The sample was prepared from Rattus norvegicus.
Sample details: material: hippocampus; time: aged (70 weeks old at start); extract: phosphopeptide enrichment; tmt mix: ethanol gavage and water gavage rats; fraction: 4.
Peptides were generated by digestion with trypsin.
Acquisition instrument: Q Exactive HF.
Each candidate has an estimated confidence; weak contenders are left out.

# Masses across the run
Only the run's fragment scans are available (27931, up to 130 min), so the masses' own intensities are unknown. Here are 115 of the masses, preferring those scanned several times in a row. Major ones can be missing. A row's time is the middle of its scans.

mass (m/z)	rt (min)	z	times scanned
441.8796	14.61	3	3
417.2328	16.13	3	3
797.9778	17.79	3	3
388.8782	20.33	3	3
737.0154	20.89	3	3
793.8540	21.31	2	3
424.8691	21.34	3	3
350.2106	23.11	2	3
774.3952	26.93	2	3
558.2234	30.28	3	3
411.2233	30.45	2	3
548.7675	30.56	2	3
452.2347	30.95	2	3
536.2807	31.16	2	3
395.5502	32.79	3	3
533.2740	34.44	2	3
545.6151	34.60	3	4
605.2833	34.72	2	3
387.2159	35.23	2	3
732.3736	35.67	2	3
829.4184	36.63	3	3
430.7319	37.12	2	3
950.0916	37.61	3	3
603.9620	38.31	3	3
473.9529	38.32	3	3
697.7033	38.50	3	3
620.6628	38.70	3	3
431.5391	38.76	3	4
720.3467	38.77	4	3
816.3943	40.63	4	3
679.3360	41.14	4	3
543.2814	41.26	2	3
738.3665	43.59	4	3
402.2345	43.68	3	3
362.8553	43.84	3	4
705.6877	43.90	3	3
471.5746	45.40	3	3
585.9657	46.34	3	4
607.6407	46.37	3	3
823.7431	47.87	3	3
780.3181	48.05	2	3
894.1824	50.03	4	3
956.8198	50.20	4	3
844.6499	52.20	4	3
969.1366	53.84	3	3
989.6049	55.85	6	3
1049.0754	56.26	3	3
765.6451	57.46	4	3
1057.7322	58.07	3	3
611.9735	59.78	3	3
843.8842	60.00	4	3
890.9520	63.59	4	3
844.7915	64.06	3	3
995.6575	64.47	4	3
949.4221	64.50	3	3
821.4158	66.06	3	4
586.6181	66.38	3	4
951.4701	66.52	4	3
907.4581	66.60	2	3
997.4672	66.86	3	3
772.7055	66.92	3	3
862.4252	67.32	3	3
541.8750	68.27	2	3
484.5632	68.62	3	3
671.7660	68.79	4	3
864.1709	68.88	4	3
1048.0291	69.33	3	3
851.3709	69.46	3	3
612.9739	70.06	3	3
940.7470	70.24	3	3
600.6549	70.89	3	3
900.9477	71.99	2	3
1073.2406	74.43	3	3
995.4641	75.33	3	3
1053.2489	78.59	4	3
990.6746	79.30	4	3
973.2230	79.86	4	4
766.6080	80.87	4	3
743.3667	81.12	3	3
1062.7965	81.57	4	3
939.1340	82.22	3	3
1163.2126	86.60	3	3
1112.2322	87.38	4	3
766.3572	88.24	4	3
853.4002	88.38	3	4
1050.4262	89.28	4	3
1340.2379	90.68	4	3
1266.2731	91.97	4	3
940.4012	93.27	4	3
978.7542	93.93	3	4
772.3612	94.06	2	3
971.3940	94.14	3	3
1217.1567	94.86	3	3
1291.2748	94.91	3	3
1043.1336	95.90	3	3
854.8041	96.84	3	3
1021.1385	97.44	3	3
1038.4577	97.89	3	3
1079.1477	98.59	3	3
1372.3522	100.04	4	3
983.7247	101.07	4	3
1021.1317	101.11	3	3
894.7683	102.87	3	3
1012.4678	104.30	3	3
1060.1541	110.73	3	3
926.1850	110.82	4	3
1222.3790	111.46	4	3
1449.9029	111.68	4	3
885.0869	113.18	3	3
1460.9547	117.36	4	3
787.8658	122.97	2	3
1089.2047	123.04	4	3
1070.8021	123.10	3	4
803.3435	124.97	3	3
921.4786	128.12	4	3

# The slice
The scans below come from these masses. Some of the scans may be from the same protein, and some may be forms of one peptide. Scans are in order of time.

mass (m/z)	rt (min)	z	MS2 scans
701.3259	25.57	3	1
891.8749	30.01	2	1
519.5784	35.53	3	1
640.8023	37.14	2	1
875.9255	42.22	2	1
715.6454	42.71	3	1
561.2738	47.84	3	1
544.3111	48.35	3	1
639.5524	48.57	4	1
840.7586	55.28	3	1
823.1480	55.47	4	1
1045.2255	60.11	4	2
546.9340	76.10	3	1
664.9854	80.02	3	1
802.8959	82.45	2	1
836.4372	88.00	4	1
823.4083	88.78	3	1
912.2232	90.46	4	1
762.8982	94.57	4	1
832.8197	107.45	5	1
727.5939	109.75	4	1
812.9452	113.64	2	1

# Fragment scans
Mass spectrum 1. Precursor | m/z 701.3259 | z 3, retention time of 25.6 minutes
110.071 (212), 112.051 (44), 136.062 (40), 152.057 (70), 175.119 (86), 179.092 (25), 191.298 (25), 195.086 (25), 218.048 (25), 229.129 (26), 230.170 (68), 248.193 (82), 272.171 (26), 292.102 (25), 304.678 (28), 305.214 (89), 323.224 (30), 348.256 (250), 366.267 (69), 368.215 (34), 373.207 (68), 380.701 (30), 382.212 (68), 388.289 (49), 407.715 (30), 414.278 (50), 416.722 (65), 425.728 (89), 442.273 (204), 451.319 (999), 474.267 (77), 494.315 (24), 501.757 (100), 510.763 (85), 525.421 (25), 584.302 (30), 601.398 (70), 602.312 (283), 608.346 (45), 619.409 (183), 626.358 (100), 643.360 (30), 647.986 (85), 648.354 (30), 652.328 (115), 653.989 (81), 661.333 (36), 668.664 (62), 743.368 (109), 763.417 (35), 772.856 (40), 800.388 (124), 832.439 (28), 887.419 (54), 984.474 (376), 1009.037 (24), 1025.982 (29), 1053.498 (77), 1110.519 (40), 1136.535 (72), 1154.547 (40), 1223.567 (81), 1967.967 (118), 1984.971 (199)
Annotated peaks:
y10	984.47
imm(H)	110.07
b1	442.27
y8	800.39
y7	743.37
b3	626.36
intact tag	305.21
b5 2+	425.73
y1	175.12
b7-H3PO4 2+	510.76
y4	474.27
y11-H3PO4	1053.50
b4 2+	382.21
b4-H2O 2+	373.21
b5-H2O 2+	416.72
precursor-H3PO4 3+	668.66
y9	887.42
a1	414.28
b3-H2O	608.35
y12-H3PO4	1154.55
b4	763.42
b5-H2O	832.44
b3-H2O 2+	304.68
y2-NH3	229.13
Call: (tmtpro)-HPSHSTS(ph)PSGPGDEVAR (secure, 98%)
Source protein: Arfaptin-2 (Arfip2, Q6AY65)

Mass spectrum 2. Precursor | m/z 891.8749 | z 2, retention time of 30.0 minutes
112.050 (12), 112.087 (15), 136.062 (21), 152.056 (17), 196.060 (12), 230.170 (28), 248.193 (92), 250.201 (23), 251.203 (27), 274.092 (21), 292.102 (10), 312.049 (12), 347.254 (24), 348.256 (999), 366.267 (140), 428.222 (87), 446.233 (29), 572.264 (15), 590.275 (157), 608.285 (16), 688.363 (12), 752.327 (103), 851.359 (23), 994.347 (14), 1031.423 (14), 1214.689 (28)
Annotated peaks: none made
Call: no confident match

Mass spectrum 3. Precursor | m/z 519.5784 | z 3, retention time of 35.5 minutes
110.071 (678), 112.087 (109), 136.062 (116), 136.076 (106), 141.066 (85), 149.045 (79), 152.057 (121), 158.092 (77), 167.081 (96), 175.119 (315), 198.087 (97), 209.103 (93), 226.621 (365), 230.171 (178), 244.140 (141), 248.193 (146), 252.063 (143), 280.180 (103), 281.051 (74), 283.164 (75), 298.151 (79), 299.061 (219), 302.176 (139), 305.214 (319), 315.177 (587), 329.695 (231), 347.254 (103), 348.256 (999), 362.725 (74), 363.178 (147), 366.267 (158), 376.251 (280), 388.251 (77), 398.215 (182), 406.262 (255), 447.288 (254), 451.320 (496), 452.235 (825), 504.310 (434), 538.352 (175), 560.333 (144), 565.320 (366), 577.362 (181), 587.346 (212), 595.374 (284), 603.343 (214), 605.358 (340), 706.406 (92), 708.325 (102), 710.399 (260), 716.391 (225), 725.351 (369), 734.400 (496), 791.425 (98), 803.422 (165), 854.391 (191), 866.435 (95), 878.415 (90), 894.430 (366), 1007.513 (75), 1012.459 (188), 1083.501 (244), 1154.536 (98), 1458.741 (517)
Annotated peaks:
a1	348.26
y4-H3PO4	452.24
imm(H)	110.07
y3-H3PO4	315.18
b5	734.40
b3	504.31
y6-H3PO4	725.35
b6	894.43
y5-H3PO4	565.32
y4-H3PO4 2+	226.62
b4	605.36
intact tag	305.21
y1	175.12
b1	376.25
b2	447.29
y10-H3PO4	1083.50
b5-H2O	716.39
b4-H2O	587.35
y7-H3PO4	854.39
y9-H3PO4	1012.46
a4	577.36
y6-H3PO4 2+	363.18
y2-H3PO4	244.14
imm(R-NH3)	112.09
a6	866.44
internal-HA	209.10
a5	706.41
y1-NH3	158.09
b7	1007.51
y5-H3PO4 2+	283.16
Call: (tmtpro)-AAGTEC(cam)LHAS(ph)R (secure, 99%)
Source protein: Acylglycerol kinase, mitochondrial (Agk, D3Z9L0)

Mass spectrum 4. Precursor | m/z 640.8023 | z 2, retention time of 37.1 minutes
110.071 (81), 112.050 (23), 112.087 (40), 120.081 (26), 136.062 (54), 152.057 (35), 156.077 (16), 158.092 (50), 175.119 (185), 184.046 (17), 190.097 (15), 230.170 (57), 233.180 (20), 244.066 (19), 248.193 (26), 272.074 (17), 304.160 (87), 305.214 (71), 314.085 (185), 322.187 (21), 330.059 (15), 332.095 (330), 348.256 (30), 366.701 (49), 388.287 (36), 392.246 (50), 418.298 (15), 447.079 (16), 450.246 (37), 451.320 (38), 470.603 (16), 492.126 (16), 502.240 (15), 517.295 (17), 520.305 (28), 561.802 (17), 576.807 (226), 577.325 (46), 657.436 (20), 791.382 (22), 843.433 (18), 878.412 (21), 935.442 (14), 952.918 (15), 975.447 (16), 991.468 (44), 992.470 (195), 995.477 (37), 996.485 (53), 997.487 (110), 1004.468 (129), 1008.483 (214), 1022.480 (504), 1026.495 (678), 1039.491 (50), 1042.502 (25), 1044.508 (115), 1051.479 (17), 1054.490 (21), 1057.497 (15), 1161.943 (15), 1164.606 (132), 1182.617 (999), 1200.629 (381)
Annotated peaks:
y1	175.12
intact tag	305.21
y1-NH3	158.09
b1	392.25
b3	577.33
imm(R-NH3)	112.09
y3	450.25
b2	520.31
imm(F)	120.08
y7-H3PO4	791.38
y2	322.19
Call: (tmtpro)-SQGSS(ph)QFR (uncertain, 50%); else (tmtpro)-SQGS(ph)SQFR (outside chance, 35%)
Source protein: Serine/threonine-protein phosphatase 2A 56 kDa regulatory subunit (Ppp2r5a, D3ZDI7)

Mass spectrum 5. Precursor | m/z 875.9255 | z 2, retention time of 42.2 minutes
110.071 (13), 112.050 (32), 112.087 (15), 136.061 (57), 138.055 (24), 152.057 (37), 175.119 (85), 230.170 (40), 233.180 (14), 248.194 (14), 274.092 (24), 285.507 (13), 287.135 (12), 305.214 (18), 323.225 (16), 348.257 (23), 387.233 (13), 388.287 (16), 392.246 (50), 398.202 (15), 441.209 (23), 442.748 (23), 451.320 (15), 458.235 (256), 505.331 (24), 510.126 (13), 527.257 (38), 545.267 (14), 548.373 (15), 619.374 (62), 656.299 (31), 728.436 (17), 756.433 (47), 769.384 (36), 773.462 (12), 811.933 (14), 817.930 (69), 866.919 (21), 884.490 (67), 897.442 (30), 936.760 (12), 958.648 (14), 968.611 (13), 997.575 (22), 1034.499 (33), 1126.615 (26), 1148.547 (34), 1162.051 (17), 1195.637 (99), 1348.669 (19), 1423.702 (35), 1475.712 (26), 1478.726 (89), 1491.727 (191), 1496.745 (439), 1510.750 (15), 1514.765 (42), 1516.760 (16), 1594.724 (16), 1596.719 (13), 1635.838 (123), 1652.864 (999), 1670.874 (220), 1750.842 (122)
Annotated peaks:
y4	458.24
precursor	1750.84
b8-H3PO4	1195.64
y1	175.12
b5	884.49
b3	619.37
b1	392.25
b4	756.43
y5-H3PO4	527.26
y7-H3PO4	769.38
y10-H3PO4	1148.55
y9-H3PO4	1034.50
y6-H3PO4	656.30
y8-H3PO4	897.44
b7	1126.62
b2	505.33
y4-NH3	441.21
b6	997.58
precursor-H2O 2+	866.92
intact tag	305.21
a4	728.44
imm(R-NH3)	112.09
imm(H)	110.07
y2-NH3	287.14
Call: (tmtpro)-SINHQIES(ph)PGER (secure, 99%)
Source protein: LIM and calponin homology domains 1 (Limch1, A0A8I6ASI2)

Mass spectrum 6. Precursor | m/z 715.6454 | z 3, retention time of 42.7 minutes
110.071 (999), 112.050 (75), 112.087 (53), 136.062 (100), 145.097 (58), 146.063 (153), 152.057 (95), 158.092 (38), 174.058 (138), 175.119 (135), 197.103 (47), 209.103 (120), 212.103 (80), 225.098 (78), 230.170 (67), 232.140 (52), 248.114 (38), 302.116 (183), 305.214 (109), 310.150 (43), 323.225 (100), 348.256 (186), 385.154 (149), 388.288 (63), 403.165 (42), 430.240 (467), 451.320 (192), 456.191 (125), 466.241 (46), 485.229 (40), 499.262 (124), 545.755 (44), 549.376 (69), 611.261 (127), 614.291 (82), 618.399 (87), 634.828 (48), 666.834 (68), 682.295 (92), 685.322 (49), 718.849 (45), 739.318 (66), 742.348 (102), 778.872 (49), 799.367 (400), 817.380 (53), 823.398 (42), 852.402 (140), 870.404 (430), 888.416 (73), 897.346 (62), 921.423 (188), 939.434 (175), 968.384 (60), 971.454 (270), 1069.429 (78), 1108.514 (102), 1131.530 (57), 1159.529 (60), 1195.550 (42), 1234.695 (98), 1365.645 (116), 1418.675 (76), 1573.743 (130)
Annotated peaks:
imm(H)	110.07
y4	430.24
y10-H3PO4	870.40
y9-H3PO4	799.37
y11-H3PO4	971.45
b9-H2O	921.42
b2	302.12
b9	939.43
a1	146.06
b3-H2O	385.15
b8	852.40
b1	174.06
y1	175.12
y17-H3PO4	1573.74
b5	611.26
b4-H2O	456.19
y5-H3PO4	499.26
internal-AH	209.10
y15-H3PO4	1365.65
y12-H3PO4	1108.51
y8-H3PO4	742.35
b6	682.30
y6-H3PO4	614.29
internal-SH	225.10
y11	1069.43
b7	739.32
y9	897.35
y10	968.38
b11-H2O	1159.53
imm(R-NH3)	112.09
y2	232.14
y7-H3PO4	685.32
internal-SH-CO	197.10
y16-H3PO4 2+	718.85
internal-TAH	310.15
b3	403.17
y13-H3PO4	1195.55
y1-NH3	158.09
Call: (ac)-MQTAHAGLSHTAGGADS(ph)PTGR (secure, 99%)
Source protein: L antigen family member 3 (Lage3, A6KRQ5)

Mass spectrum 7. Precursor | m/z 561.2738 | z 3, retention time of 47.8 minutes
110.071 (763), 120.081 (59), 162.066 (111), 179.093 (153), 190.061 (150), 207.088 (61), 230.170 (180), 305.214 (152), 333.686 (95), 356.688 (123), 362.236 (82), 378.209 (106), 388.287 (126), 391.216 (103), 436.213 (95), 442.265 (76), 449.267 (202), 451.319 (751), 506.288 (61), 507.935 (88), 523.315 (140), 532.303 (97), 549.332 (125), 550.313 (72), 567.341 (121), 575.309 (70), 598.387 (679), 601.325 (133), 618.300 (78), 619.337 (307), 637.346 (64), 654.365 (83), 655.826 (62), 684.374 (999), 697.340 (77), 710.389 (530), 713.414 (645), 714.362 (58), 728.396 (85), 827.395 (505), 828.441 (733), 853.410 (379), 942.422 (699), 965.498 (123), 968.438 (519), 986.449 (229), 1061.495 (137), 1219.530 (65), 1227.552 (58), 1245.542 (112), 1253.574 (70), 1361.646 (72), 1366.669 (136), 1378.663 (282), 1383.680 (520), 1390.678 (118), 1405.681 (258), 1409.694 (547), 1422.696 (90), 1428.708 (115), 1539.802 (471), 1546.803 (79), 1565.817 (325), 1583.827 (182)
Annotated peaks:
imm(H)	110.07
y1	451.32
y4	828.44
y2	598.39
y3	713.41
b4-H3PO4	619.34
b7-H3PO4	986.45
b2	449.27
intact tag	305.21
y5	965.50
b3-H2O	532.30
b6-H3PO4 2+	436.21
b1	362.24
b3	550.31
imm(F)	120.08
Call: (tmtpro)-GSTS(ph)HDDFK(tmtpro) (probable, 90%); else (tmtpro)-GST(ph)SHDDFK(tmtpro) (outside chance, 5%)
Source protein: Kinesin-like protein KIF21B (Kif21b, F1M5N7)

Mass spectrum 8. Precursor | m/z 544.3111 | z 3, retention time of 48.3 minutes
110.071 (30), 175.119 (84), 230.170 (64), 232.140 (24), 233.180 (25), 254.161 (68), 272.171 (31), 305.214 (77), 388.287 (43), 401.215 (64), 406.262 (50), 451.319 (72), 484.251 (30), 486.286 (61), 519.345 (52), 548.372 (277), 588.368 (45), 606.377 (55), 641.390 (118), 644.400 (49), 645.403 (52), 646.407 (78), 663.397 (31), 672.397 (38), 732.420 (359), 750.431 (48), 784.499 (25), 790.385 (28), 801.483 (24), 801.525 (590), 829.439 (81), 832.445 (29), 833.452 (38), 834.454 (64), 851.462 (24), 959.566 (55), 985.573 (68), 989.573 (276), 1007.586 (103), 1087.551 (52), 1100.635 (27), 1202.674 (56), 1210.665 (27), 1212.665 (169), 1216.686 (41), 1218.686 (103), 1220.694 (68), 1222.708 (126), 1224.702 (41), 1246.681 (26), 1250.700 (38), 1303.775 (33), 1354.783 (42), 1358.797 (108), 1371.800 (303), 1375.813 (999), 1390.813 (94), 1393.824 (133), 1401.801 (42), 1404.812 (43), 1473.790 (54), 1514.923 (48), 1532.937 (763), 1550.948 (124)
Annotated peaks:
y4	801.53
b5-H3PO4	732.42
y2	548.37
intact tag	305.21
y1	451.32
b7-H3PO4	985.57
b3	606.38
b2	519.35
b1	406.26
b3-H2O	588.37
b4	663.40
y4-NH3	784.50
Call: (tmtpro)-TLSGS(ph)PRPK(tmtpro) (secure, 99%)
Source protein: Cdk5 and Abl enzyme substrate 1 (Cables1, A0A8I6AIM6)

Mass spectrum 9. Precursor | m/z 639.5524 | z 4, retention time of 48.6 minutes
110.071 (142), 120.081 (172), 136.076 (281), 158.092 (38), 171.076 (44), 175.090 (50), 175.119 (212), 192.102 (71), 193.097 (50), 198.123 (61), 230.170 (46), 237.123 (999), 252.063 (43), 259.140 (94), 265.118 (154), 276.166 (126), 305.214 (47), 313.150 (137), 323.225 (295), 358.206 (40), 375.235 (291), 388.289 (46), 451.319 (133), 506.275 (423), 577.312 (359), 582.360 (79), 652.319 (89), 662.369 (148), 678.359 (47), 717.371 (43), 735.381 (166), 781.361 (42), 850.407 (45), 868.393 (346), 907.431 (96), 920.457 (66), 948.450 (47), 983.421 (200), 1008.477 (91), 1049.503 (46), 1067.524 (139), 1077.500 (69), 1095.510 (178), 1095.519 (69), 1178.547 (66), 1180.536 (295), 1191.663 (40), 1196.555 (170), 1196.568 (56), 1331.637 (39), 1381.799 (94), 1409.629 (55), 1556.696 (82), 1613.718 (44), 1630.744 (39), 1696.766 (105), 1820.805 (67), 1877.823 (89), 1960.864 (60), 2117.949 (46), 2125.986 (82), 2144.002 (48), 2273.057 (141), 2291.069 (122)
Annotated peaks:
y4	506.28
y5	577.31
y3	375.24
imm(Y)	136.08
y1	175.12
y11	1095.51
imm(F)	120.08
y12	1196.56
y7	735.38
imm(H)	110.07
y2	276.17
y9	907.43
y2-NH3	259.14
y10	1008.48
b15	1877.82
y11-H2O	1077.50
b14	1820.81
y12-H2O	1178.55
b16-H2O	1960.86
intact tag	305.21
y6	678.36
y8	850.41
y7-H2O	717.37
y3-NH3	358.21
b12-H2O	1630.74
y1-NH3	158.09
Call: (tmtpro)-TYFSC(cam)TSAHTSTGDGTAMVTR (secure, 99%)
Source protein: Succinate dehydrogenase [ubiquinone] flavoprotein subunit, mitochondrial (Sdha, Q920L2)

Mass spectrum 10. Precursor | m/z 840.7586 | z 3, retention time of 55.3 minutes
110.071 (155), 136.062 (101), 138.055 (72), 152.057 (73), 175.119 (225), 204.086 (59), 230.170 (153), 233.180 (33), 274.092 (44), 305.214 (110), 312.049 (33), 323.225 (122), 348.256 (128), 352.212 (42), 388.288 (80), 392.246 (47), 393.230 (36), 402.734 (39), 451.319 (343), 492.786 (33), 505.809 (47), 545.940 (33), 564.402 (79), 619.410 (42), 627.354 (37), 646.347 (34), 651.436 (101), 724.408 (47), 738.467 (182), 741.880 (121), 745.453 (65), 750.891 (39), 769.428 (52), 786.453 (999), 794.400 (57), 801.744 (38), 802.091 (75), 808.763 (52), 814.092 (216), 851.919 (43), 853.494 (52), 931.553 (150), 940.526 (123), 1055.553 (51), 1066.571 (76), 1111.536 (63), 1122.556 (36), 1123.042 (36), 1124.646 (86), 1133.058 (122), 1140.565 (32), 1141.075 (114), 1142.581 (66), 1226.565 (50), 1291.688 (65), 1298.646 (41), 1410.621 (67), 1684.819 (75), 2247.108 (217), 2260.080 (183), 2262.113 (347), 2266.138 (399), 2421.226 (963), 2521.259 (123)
Annotated peaks:
b4-H3PO4	786.45
y1	451.32
y4	738.47
y6	940.53
b10-H3PO4 2+	741.88
intact tag	305.21
y3	651.44
b7-H3PO4	1124.65
y2	564.40
b12-H3PO4	1684.82
y5	853.49
y7	1055.55
b3 2+	352.21
y9	1298.65
b8-H3PO4 2+	627.35
Call: (tmtpro)-RQNT(ph)PLQENDSDSSLK(tmtpro) (secure, 99%)
Source protein: LIM and calponin homology domains 1 (Limch1, A0A8I6ASI2)

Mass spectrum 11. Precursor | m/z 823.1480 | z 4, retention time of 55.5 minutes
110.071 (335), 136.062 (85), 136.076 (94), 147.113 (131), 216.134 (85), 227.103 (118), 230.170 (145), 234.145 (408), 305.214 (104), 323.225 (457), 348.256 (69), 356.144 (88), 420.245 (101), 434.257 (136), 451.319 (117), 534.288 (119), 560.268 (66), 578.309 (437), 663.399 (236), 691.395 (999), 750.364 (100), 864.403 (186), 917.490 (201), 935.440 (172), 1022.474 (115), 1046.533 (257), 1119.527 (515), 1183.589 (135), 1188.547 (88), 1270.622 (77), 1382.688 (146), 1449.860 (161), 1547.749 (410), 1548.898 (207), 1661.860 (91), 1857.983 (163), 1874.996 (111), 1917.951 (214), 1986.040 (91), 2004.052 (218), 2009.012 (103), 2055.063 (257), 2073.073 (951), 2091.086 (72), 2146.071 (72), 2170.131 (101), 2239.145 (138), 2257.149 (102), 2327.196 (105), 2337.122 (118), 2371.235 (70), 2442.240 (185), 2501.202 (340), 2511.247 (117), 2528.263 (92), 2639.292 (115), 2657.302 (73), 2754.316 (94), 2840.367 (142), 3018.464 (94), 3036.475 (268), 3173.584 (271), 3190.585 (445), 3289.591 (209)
Annotated peaks:
b4	691.40
b3	578.31
y21-H3PO4	2501.20
imm(H)	110.07
b7	1046.53
a4	663.40
b6	917.49
b1	434.26
b8	1183.59
y1	451.32
intact tag	305.21
y17-H3PO4	2009.01
internal-PEE	356.14
b9	1270.62
y18-H3PO4	2146.07
Call: (tmtpro)-ESGLPEEHSSLTQS(ph)PSANSENSVSK(tmtpro) (outside chance, 35%); else (tmtpro)-ESGLPEEHSS(ph)LTQSPSANSENSVSK(tmtpro) (outside chance, 10%); else (tmtpro)-ESGLPEEHSSLTQSPSANSENSVS(ph)K(tmtpro) (outside chance, 10%); else (tmtpro)-ESGLPEEHSSLTQSPS(ph)ANSENSVSK(tmtpro) (outside chance, 5%)
Source protein: LIM and calponin homology domains 1 (Limch1, A0A8I6ASI2), if the peptide is right

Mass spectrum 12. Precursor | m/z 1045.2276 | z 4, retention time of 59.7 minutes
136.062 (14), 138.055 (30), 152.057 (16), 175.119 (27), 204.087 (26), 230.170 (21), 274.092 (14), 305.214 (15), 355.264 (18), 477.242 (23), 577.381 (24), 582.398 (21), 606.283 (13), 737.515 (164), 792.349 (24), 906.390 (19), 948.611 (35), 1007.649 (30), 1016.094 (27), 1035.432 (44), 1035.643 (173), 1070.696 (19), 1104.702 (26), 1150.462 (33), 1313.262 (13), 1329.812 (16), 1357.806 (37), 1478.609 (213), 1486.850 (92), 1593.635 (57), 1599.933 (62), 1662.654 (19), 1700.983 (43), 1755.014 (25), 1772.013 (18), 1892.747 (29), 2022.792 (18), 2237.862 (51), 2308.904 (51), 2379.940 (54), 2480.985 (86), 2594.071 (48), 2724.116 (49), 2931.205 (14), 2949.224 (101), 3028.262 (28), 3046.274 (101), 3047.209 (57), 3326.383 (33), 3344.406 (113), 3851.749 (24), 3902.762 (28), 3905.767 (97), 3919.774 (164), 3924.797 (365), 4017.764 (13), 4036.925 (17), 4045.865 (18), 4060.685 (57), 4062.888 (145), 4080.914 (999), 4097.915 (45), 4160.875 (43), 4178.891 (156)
Annotated peaks:
y14	1478.61
b4	1035.64
b1	737.52
b32-H3PO4	3905.77
b8	1486.85
y24-H3PO4	2480.99
b9	1599.93
y15	1593.64
y23-H3PO4	2379.94
y21-H3PO4	2237.86
y22-H3PO4	2308.90
y25-H3PO4	2594.07
y10	1035.43
b10	1700.98
b7	1357.81
b3	948.61
y11	1150.46
a4	1007.65
y18-H2O	1892.75
y1	175.12
y8	792.35
y5	477.24
y9	906.39
y16-H2O	1662.65
b11	1772.01
a7	1329.81
intact tag	305.21
y6	606.28
Call: (tmtpro)-K(tmtpro)PNSPPQELTAAS(ph)EETESN(deam)GRDDENGEESSGAR (probable, 90%)
Source protein: LIM and calponin homology domains 1 (Limch1, A0A8I6ASI2)

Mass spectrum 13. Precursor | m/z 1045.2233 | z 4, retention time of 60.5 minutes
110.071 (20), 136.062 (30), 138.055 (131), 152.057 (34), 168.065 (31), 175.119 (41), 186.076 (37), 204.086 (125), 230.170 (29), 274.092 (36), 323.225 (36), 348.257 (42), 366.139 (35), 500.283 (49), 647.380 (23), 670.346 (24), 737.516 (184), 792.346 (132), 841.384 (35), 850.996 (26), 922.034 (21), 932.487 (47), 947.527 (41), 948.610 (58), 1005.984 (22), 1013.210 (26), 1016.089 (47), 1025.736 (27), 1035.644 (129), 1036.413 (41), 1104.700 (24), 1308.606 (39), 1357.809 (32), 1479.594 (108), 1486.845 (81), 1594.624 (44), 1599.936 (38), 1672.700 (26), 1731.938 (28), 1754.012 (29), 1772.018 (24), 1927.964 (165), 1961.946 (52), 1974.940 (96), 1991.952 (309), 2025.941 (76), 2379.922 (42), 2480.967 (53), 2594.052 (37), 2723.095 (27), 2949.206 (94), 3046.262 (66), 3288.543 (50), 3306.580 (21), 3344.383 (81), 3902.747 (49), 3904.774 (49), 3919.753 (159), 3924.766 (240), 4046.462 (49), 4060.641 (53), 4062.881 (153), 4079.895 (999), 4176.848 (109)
Same precursor as scan 12. A modification may sit on another residue here, which would move the fragments between the two sites. Recurring here: that scan's b3, b4, b7, b8, b9, b11, y1 and y8.
Annotated peaks:
b1	737.52
y8	792.35
b4	1035.64
y14	1479.59
b8	1486.85
b3	948.61
y24-H3PO4	2480.97
b25-H3PO4	3288.54
y23-H3PO4	2379.92
y10	1036.41
y1	175.12
b9	1599.94
y25-H3PO4	2594.05
b7	1357.81
b11-H2O	1754.01
y26-H3PO4	2723.10
b10 2+	851.00
b11	1772.02
b12 2+	922.03
Call: (tmtpro)-K(tmtpro)PNSPPQELTAAS(ph)EETESNGRDDEN(deam)GEESSGAR (probable, 90%)
Source protein: LIM and calponin homology domains 1 (Limch1, A0A8I6ASI2)

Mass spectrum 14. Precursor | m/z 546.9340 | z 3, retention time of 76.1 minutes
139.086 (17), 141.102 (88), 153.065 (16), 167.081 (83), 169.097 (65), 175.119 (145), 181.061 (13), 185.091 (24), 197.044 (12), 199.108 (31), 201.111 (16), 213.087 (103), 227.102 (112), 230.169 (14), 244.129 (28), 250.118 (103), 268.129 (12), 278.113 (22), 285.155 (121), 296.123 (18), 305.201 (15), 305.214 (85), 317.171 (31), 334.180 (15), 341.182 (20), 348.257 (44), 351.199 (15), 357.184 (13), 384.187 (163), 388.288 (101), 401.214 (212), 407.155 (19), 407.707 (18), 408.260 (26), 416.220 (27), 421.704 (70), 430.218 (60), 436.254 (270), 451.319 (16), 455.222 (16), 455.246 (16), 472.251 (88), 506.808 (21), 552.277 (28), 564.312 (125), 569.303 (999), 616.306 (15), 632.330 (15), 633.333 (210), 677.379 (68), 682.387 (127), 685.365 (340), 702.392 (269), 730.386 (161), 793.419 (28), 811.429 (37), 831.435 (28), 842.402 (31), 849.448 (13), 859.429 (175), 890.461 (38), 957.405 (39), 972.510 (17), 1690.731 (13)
Annotated peaks:
y5	569.30
b1	436.25
y3	401.21
b3-H3PO4	633.33
b5-H3PO4	859.43
y3-NH3	384.19
b4-H3PO4	730.39
y1	175.12
y6	682.39
b2	564.31
y5 2+	285.16
internal-PE	227.10
y4	472.25
internal-PA-CO	141.10
intact tag	305.21
internal-PA	169.10
b5	957.41
y7	811.43
internal-PE-CO	199.11
y7-H2O	793.42
y5-NH3	552.28
a1	408.26
b6-H3PO4	972.51
y3 2+	201.11
y4-NH3	455.22
Call: (tmtpro)-MQS(ph)PELPAPER (secure, 99%)
Source protein: Scribble planar cell polarity protein (Scrib, A0ABK0LKA1)

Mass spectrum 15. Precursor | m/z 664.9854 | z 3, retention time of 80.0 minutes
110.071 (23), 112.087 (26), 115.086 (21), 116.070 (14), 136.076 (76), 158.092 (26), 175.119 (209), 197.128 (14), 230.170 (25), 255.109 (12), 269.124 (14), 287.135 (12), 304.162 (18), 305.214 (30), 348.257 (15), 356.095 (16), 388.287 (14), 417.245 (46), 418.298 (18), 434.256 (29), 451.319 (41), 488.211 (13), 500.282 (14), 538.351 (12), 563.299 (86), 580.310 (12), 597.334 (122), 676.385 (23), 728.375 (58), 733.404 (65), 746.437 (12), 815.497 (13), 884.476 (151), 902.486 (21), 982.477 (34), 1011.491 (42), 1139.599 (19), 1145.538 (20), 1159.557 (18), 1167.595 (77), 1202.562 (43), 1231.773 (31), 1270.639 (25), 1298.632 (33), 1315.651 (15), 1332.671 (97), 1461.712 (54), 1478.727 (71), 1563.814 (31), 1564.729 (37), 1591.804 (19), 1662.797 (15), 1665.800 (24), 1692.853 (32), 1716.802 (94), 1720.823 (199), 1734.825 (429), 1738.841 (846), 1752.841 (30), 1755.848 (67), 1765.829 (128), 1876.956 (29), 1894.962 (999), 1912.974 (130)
Annotated peaks:
y1	175.12
y7-H3PO4	884.48
y5-H3PO4	597.33
y11-H3PO4	1332.67
b2	563.30
b7	1167.60
imm(Y)	136.08
b10-H3PO4	1478.73
b4	733.40
y6-H3PO4	728.38
y12-H3PO4	1461.71
y3	417.25
b6	1011.49
b8	1298.63
intact tag	305.21
b1	434.26
imm(R-NH3)	112.09
y1-NH3	158.09
a8	1270.64
b3	676.39
b11-H3PO4	1591.80
a7	1139.60
y2	304.16
y4-H3PO4	500.28
y2-NH3	287.14
Call: (tmtpro)-EELGYDRMPT(ph)LER (secure, 99%)
Source protein: Modulator of VRAC current 1 (Mlc1, D4ABB2)

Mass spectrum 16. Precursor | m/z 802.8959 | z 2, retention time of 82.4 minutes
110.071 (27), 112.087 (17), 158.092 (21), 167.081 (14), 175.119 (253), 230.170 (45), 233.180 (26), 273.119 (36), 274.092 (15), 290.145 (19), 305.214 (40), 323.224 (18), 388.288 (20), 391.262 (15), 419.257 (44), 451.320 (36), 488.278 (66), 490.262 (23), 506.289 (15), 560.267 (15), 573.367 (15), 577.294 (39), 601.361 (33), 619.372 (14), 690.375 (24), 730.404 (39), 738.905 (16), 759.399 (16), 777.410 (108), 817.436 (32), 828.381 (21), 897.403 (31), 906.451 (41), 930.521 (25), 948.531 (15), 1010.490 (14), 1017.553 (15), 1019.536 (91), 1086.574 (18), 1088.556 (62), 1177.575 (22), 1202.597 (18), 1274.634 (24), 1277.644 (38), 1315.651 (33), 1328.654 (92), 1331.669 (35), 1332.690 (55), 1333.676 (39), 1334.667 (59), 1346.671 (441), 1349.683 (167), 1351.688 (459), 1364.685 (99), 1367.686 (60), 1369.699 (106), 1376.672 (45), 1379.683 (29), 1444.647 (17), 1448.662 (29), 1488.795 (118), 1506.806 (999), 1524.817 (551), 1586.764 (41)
Annotated peaks:
y1	175.12
y7	777.41
y9	1019.54
b2-H3PO4	488.28
y10-H3PO4	1088.56
b10-H3PO4	1332.69
b1	419.26
y8	906.45
intact tag	305.21
b4-H3PO4	730.40
y5	577.29
y2-NH3	273.12
b9	1315.65
b3-H3PO4	601.36
b5-H3PO4	817.44
b5-H2O	897.40
b6-H3PO4	930.52
y6	690.38
y4	490.26
b4	828.38
y1-NH3	158.09
y2	290.15
imm(R-NH3)	112.09
y7-H2O	759.40
a1	391.26
y5-NH3	560.27
b7-H3PO4	1017.55
b6-H2O	1010.49
Call: (tmtpro)-NS(ph)LESISSIDR (secure, 99%)
Source protein: Scribble planar cell polarity protein (Scrib, A0ABK0LKA1)

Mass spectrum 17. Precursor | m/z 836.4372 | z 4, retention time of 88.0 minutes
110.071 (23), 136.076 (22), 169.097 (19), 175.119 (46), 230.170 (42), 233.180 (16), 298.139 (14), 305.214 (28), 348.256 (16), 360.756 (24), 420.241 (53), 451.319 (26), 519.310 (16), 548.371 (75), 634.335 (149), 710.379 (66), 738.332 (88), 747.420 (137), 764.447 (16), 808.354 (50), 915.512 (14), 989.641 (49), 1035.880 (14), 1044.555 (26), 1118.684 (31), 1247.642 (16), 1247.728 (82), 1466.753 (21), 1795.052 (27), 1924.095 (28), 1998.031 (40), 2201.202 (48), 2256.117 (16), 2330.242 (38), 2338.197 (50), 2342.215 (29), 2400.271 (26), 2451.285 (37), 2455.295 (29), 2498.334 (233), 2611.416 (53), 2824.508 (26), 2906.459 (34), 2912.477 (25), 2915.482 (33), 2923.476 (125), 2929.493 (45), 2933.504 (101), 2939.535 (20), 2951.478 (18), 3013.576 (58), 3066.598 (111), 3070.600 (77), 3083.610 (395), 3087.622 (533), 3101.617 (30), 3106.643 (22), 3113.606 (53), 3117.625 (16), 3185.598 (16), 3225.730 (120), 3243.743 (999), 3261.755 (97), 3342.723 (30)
Annotated peaks:
y16-H3PO4	2498.33
b3	634.34
b4	747.42
y19	2923.48
y8-H3PO4	1247.73
b1	420.24
y17-H3PO4	2611.42
y6-H3PO4	989.64
y13-H3PO4	2201.20
y1	175.12
b12	1998.03
y14-H3PO4	2330.24
y19-NH3	2906.46
y7-H3PO4	1118.68
precursor	3342.72
intact tag	305.21
y11-H3PO4	1924.10
y10-H3PO4	1795.05
b7	1044.56
y3 2+	360.76
imm(Y)	136.08
b14	2256.12
b2	519.31
b6	915.51
internal-PAE	298.14
Call: (tmtpro)-DVDLPAENYEK(tmtpro)DEESLS(ph)LK(tmtpro)R (uncertain, 60%); else (tmtpro)-DVDLPAENYEK(tmtpro)DEES(ph)LSLK(tmtpro)R (uncertain, 40%)
Source protein: Multiple PDZ domain protein (Mpdz, O55164)

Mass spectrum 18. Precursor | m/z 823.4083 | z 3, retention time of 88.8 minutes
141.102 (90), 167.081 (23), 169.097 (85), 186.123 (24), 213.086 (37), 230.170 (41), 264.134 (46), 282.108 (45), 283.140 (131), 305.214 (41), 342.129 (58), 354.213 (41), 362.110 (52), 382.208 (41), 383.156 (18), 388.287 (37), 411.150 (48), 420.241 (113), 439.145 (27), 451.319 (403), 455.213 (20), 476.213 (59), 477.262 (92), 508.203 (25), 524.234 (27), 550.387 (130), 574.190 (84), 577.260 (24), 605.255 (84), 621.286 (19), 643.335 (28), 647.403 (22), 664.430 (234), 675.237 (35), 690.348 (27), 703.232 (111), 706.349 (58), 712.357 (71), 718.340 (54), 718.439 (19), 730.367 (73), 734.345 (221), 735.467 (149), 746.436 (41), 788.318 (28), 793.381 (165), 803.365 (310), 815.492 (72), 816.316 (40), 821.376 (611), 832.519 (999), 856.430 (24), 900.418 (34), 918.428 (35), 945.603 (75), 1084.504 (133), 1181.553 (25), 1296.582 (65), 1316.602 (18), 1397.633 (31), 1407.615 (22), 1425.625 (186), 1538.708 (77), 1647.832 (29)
Annotated peaks:
y5	832.52
b5	821.38
y1	451.32
b5-H2O	803.37
y3	664.43
b4	734.35
b11-H3PO4	1425.63
a5	793.38
y4	735.47
b8-H3PO4	1084.50
internal-PAN	283.14
y2	550.39
b1	420.24
internal-PPS(ph)PDE	703.23
b2	477.26
internal-PA-CO	141.10
internal-PA	169.10
internal-PPS(ph)PD	574.19
b12-H3PO4	1538.71
y6	945.60
y5-NH3	815.49
b10-H3PO4	1296.58
internal-PDE	342.13
a4	706.35
internal-PPS(ph)	362.11
intact tag	305.21
internal-PANV	382.21
internal-PD	213.09
b6	918.43
b6-H2O	900.42
y12	1647.83
b9-H3PO4	1181.55
y3-NH3	647.40
internal-PDEL	455.21
y4-NH3	718.44
Call: (tmtpro)-DGPC(cam)SPPS(ph)PDELPANVK(tmtpro) (secure, 99%)
Source protein: Scribble planar cell polarity protein (Scrib, A0ABK0LKA1)

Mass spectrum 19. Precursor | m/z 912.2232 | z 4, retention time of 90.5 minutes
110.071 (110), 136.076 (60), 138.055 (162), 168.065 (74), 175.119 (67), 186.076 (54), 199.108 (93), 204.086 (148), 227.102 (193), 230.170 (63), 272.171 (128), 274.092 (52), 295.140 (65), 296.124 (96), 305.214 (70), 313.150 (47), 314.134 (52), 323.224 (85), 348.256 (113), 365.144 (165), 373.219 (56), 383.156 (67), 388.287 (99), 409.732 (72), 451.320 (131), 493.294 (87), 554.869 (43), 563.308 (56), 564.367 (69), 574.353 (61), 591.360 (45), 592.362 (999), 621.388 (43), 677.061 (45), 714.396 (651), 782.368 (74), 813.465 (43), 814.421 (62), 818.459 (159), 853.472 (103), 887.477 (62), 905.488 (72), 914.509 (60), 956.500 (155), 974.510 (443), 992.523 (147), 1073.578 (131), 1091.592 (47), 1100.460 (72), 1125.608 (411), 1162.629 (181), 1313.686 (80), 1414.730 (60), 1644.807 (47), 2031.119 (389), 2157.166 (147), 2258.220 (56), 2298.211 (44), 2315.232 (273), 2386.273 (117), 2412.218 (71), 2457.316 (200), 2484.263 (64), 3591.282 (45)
Annotated peaks:
b3	592.36
y6	714.40
b7-H2O	974.51
y10	1125.61
y16	2031.12
y20-H3PO4	2315.23
y22-H3PO4	2457.32
internal-PE	227.10
b9	1162.63
b5	818.46
y18-H3PO4	2157.17
b7	992.52
b8-H2O	1073.58
y2	272.17
y21-H3PO4	2386.27
internal-PES-H2O	296.12
internal-TP	199.11
b2	493.29
y12	1313.69
b6	905.49
intact tag	305.21
a3	564.37
y1	175.12
internal-TPN-H2O	295.14
y21	2484.26
b6-H2O	887.48
b3-H2O	574.35
y8	914.51
y13	1414.73
y19-H3PO4	2258.22
y3	373.22
y10 2+	563.31
internal-PES	314.13
b8	1091.59
internal-TPN	313.15
internal-SK(tmtpro)T	621.39
y7	813.47
Call: (tmtpro)-TSVPESSVAAGTGS(ph)PSK(tmtpro)TSTPNTVPMLTPR (probable, 95%)
Source protein: LIM and calponin homology domains 1 (Limch1, A0A8I6ASI2)

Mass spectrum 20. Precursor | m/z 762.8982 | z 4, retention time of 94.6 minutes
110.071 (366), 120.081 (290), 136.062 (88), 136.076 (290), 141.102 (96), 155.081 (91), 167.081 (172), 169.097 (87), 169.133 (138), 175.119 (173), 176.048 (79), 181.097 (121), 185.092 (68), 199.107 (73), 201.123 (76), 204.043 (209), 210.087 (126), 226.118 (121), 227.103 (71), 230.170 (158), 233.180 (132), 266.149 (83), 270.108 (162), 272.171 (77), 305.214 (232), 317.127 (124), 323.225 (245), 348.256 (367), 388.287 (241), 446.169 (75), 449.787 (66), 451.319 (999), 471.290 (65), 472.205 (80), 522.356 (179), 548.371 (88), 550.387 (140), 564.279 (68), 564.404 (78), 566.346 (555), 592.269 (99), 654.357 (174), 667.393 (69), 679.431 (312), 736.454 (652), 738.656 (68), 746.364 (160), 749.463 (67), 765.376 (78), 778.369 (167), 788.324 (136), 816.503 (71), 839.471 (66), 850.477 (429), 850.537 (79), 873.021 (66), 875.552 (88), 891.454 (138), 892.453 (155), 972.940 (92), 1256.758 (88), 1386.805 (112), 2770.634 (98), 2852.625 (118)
Annotated peaks: none made
Call: unknown

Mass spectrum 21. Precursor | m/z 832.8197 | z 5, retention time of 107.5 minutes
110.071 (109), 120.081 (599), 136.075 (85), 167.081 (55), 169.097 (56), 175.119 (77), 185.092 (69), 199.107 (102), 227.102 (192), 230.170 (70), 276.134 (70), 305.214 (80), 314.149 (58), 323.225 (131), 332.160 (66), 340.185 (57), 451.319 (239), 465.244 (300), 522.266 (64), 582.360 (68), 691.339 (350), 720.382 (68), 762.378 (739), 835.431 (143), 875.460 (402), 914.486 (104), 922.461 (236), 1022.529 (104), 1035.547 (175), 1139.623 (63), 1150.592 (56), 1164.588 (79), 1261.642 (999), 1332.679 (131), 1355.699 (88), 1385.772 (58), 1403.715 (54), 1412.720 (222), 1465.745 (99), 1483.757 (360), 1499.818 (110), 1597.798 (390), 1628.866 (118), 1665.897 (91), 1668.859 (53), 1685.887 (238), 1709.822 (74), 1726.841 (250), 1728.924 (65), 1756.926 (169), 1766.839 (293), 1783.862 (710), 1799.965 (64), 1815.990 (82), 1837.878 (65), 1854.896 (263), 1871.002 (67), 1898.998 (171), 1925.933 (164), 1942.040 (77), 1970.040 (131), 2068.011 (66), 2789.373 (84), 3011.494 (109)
Annotated peaks: none made
Call: unidentified

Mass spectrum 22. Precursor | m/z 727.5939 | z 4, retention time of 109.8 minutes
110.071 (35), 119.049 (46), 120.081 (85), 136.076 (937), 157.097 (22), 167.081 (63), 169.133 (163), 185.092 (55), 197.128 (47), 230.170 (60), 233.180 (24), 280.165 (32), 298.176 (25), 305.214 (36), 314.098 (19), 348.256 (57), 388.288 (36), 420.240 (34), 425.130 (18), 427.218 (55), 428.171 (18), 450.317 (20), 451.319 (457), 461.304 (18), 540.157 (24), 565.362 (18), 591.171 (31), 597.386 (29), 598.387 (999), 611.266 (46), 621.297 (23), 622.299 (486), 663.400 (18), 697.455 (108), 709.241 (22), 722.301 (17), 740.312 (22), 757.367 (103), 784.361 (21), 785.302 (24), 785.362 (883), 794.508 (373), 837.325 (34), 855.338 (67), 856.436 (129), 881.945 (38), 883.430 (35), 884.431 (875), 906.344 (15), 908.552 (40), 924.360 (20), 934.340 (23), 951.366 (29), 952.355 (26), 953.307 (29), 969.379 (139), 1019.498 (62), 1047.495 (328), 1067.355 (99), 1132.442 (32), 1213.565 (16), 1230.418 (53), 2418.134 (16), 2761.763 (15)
Annotated peaks:
y2	598.39
imm(Y)	136.08
b4	785.36
b5	884.43
b3	622.30
y1	451.32
y4	794.51
b6	1047.50
internal-PV-CO	169.13
a5	856.44
y3	697.46
a4	757.37
imm(F)	120.08
a6	1019.50
internal-PV	197.13
y5	908.55
y13-H3PO4 2+	881.95
intact tag	305.21
b1	420.24
internal-PS(ph)LESD	709.24
b8-H3PO4	1213.57
Call: (tmtpro)-DSDYVYPS(ph)LESDEDNPVFK(tmtpro) (favoured, 65%); else (tmtpro)-DSDYVYPSLES(ph)DEDNPVFK(tmtpro) (outside chance, 35%)
Source protein: Lysine-specific demethylase PHF2 (Phf2, A0A8I5ZVJ1)

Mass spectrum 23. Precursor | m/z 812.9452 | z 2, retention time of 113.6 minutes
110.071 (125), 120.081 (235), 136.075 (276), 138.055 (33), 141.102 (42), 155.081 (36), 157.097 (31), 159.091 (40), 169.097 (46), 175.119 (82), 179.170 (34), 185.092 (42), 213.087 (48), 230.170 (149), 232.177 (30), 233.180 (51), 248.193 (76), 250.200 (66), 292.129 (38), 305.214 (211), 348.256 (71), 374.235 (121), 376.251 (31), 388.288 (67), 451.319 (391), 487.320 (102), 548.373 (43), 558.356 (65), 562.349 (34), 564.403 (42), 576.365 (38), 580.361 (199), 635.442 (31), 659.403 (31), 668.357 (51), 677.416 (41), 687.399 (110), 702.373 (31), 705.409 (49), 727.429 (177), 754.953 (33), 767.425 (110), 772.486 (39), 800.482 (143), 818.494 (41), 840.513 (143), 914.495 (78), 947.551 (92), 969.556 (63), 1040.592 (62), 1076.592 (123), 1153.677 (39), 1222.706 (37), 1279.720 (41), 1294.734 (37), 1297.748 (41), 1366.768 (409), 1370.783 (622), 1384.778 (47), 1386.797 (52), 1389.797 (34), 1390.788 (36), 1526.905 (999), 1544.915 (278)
Annotated peaks:
y1	451.32
imm(F)	120.08
intact tag	305.21
y2	580.36
y3	727.43
y4	840.51
b5-H3PO4	800.48
b7-H3PO4	1076.59
b4-H3PO4	687.40
b2-H3PO4	487.32
b6-H3PO4	947.55
b3-H3PO4	558.36
y5	969.56
y6	1040.59
y7	1153.68
y2-H2O	562.35
Call: (tmtpro)-S(ph)LAELFEK(tmtpro) (secure, 99%)
Source protein: Acyl-CoA-binding domain-containing protein 6 (Acbd6, Q5RJK8)

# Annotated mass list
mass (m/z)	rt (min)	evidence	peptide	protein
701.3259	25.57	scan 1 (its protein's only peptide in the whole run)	(tmtpro)-HPSHSTS(ph)PSGPGDEVAR	Arfip2 (rests on one peptide)
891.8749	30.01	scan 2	no label	-
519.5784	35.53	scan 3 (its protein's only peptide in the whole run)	(tmtpro)-AAGTEC(cam)LHAS(ph)R	Agk (rests on one peptide)
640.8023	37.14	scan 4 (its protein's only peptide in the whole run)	(tmtpro)-SQGSS(ph)QFR (site uncertain)	Ppp2r5a (rests on one peptide)
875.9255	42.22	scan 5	(tmtpro)-SINHQIES(ph)PGER	Limch1
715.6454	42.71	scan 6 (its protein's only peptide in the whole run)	(ac)-MQTAHAGLSHTAGGADS(ph)PTGR	Lage3 (rests on one peptide)
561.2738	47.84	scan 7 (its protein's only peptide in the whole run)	(tmtpro)-GSTS(ph)HDDFK(tmtpro) (site uncertain)	Kif21b (rests on one peptide)
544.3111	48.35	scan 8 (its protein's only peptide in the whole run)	(tmtpro)-TLSGS(ph)PRPK(tmtpro)	Cables1 (rests on one peptide)
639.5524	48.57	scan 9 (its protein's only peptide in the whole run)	(tmtpro)-TYFSC(cam)TSAHTSTGDGTAMVTR	Sdha (rests on one peptide)
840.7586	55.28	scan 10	(tmtpro)-RQNT(ph)PLQENDSDSSLK(tmtpro)	Limch1
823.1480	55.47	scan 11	(tmtpro)-ESGLPEEHSSLTQS(ph)PSANSENSVSK(tmtpro) (only a guess)	Limch1, if the peptide is right
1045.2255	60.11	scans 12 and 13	(tmtpro)-K(tmtpro)PNSPPQELTAAS(ph)EETESN(deam)GRDDENGEESSGAR	Limch1
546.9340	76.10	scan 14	(tmtpro)-MQS(ph)PELPAPER	Scrib
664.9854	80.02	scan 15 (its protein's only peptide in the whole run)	(tmtpro)-EELGYDRMPT(ph)LER	Mlc1 (rests on one peptide)
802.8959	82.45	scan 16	(tmtpro)-NS(ph)LESISSIDR	Scrib
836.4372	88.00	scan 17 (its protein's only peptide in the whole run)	(tmtpro)-DVDLPAENYEK(tmtpro)DEESLS(ph)LK(tmtpro)R (site uncertain)	Mpdz (rests on one peptide)
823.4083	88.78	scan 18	(tmtpro)-DGPC(cam)SPPS(ph)PDELPANVK(tmtpro)	Scrib
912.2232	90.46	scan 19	(tmtpro)-TSVPESSVAAGTGS(ph)PSK(tmtpro)TSTPNTVPMLTPR	Limch1
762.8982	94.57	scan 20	no label	-
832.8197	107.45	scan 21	no label	-
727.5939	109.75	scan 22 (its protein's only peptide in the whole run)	(tmtpro)-DSDYVYPS(ph)LESDEDNPVFK(tmtpro) (site uncertain)	Phf2 (rests on one peptide)
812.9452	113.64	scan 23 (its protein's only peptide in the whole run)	(tmtpro)-S(ph)LAELFEK(tmtpro)	Acbd6 (rests on one peptide)

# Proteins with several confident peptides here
- Scans 5, 10, 12, 13 and 19: 4 peptides of LIM and calponin homology domains 1 (Limch1, A0A8I6ASI2). These scans cover residues 498-527, 608-640, 860-875 and 956-967 of its 1073 residues. Scan 11 may belong here too.
- Scans 14, 16 and 18: 3 peptides of Scribble planar cell polarity protein (Scrib, A0ABK0LKA1). These scans cover residues 1203-1213, 1311-1327 and 1481-1491 of its 1663 residues.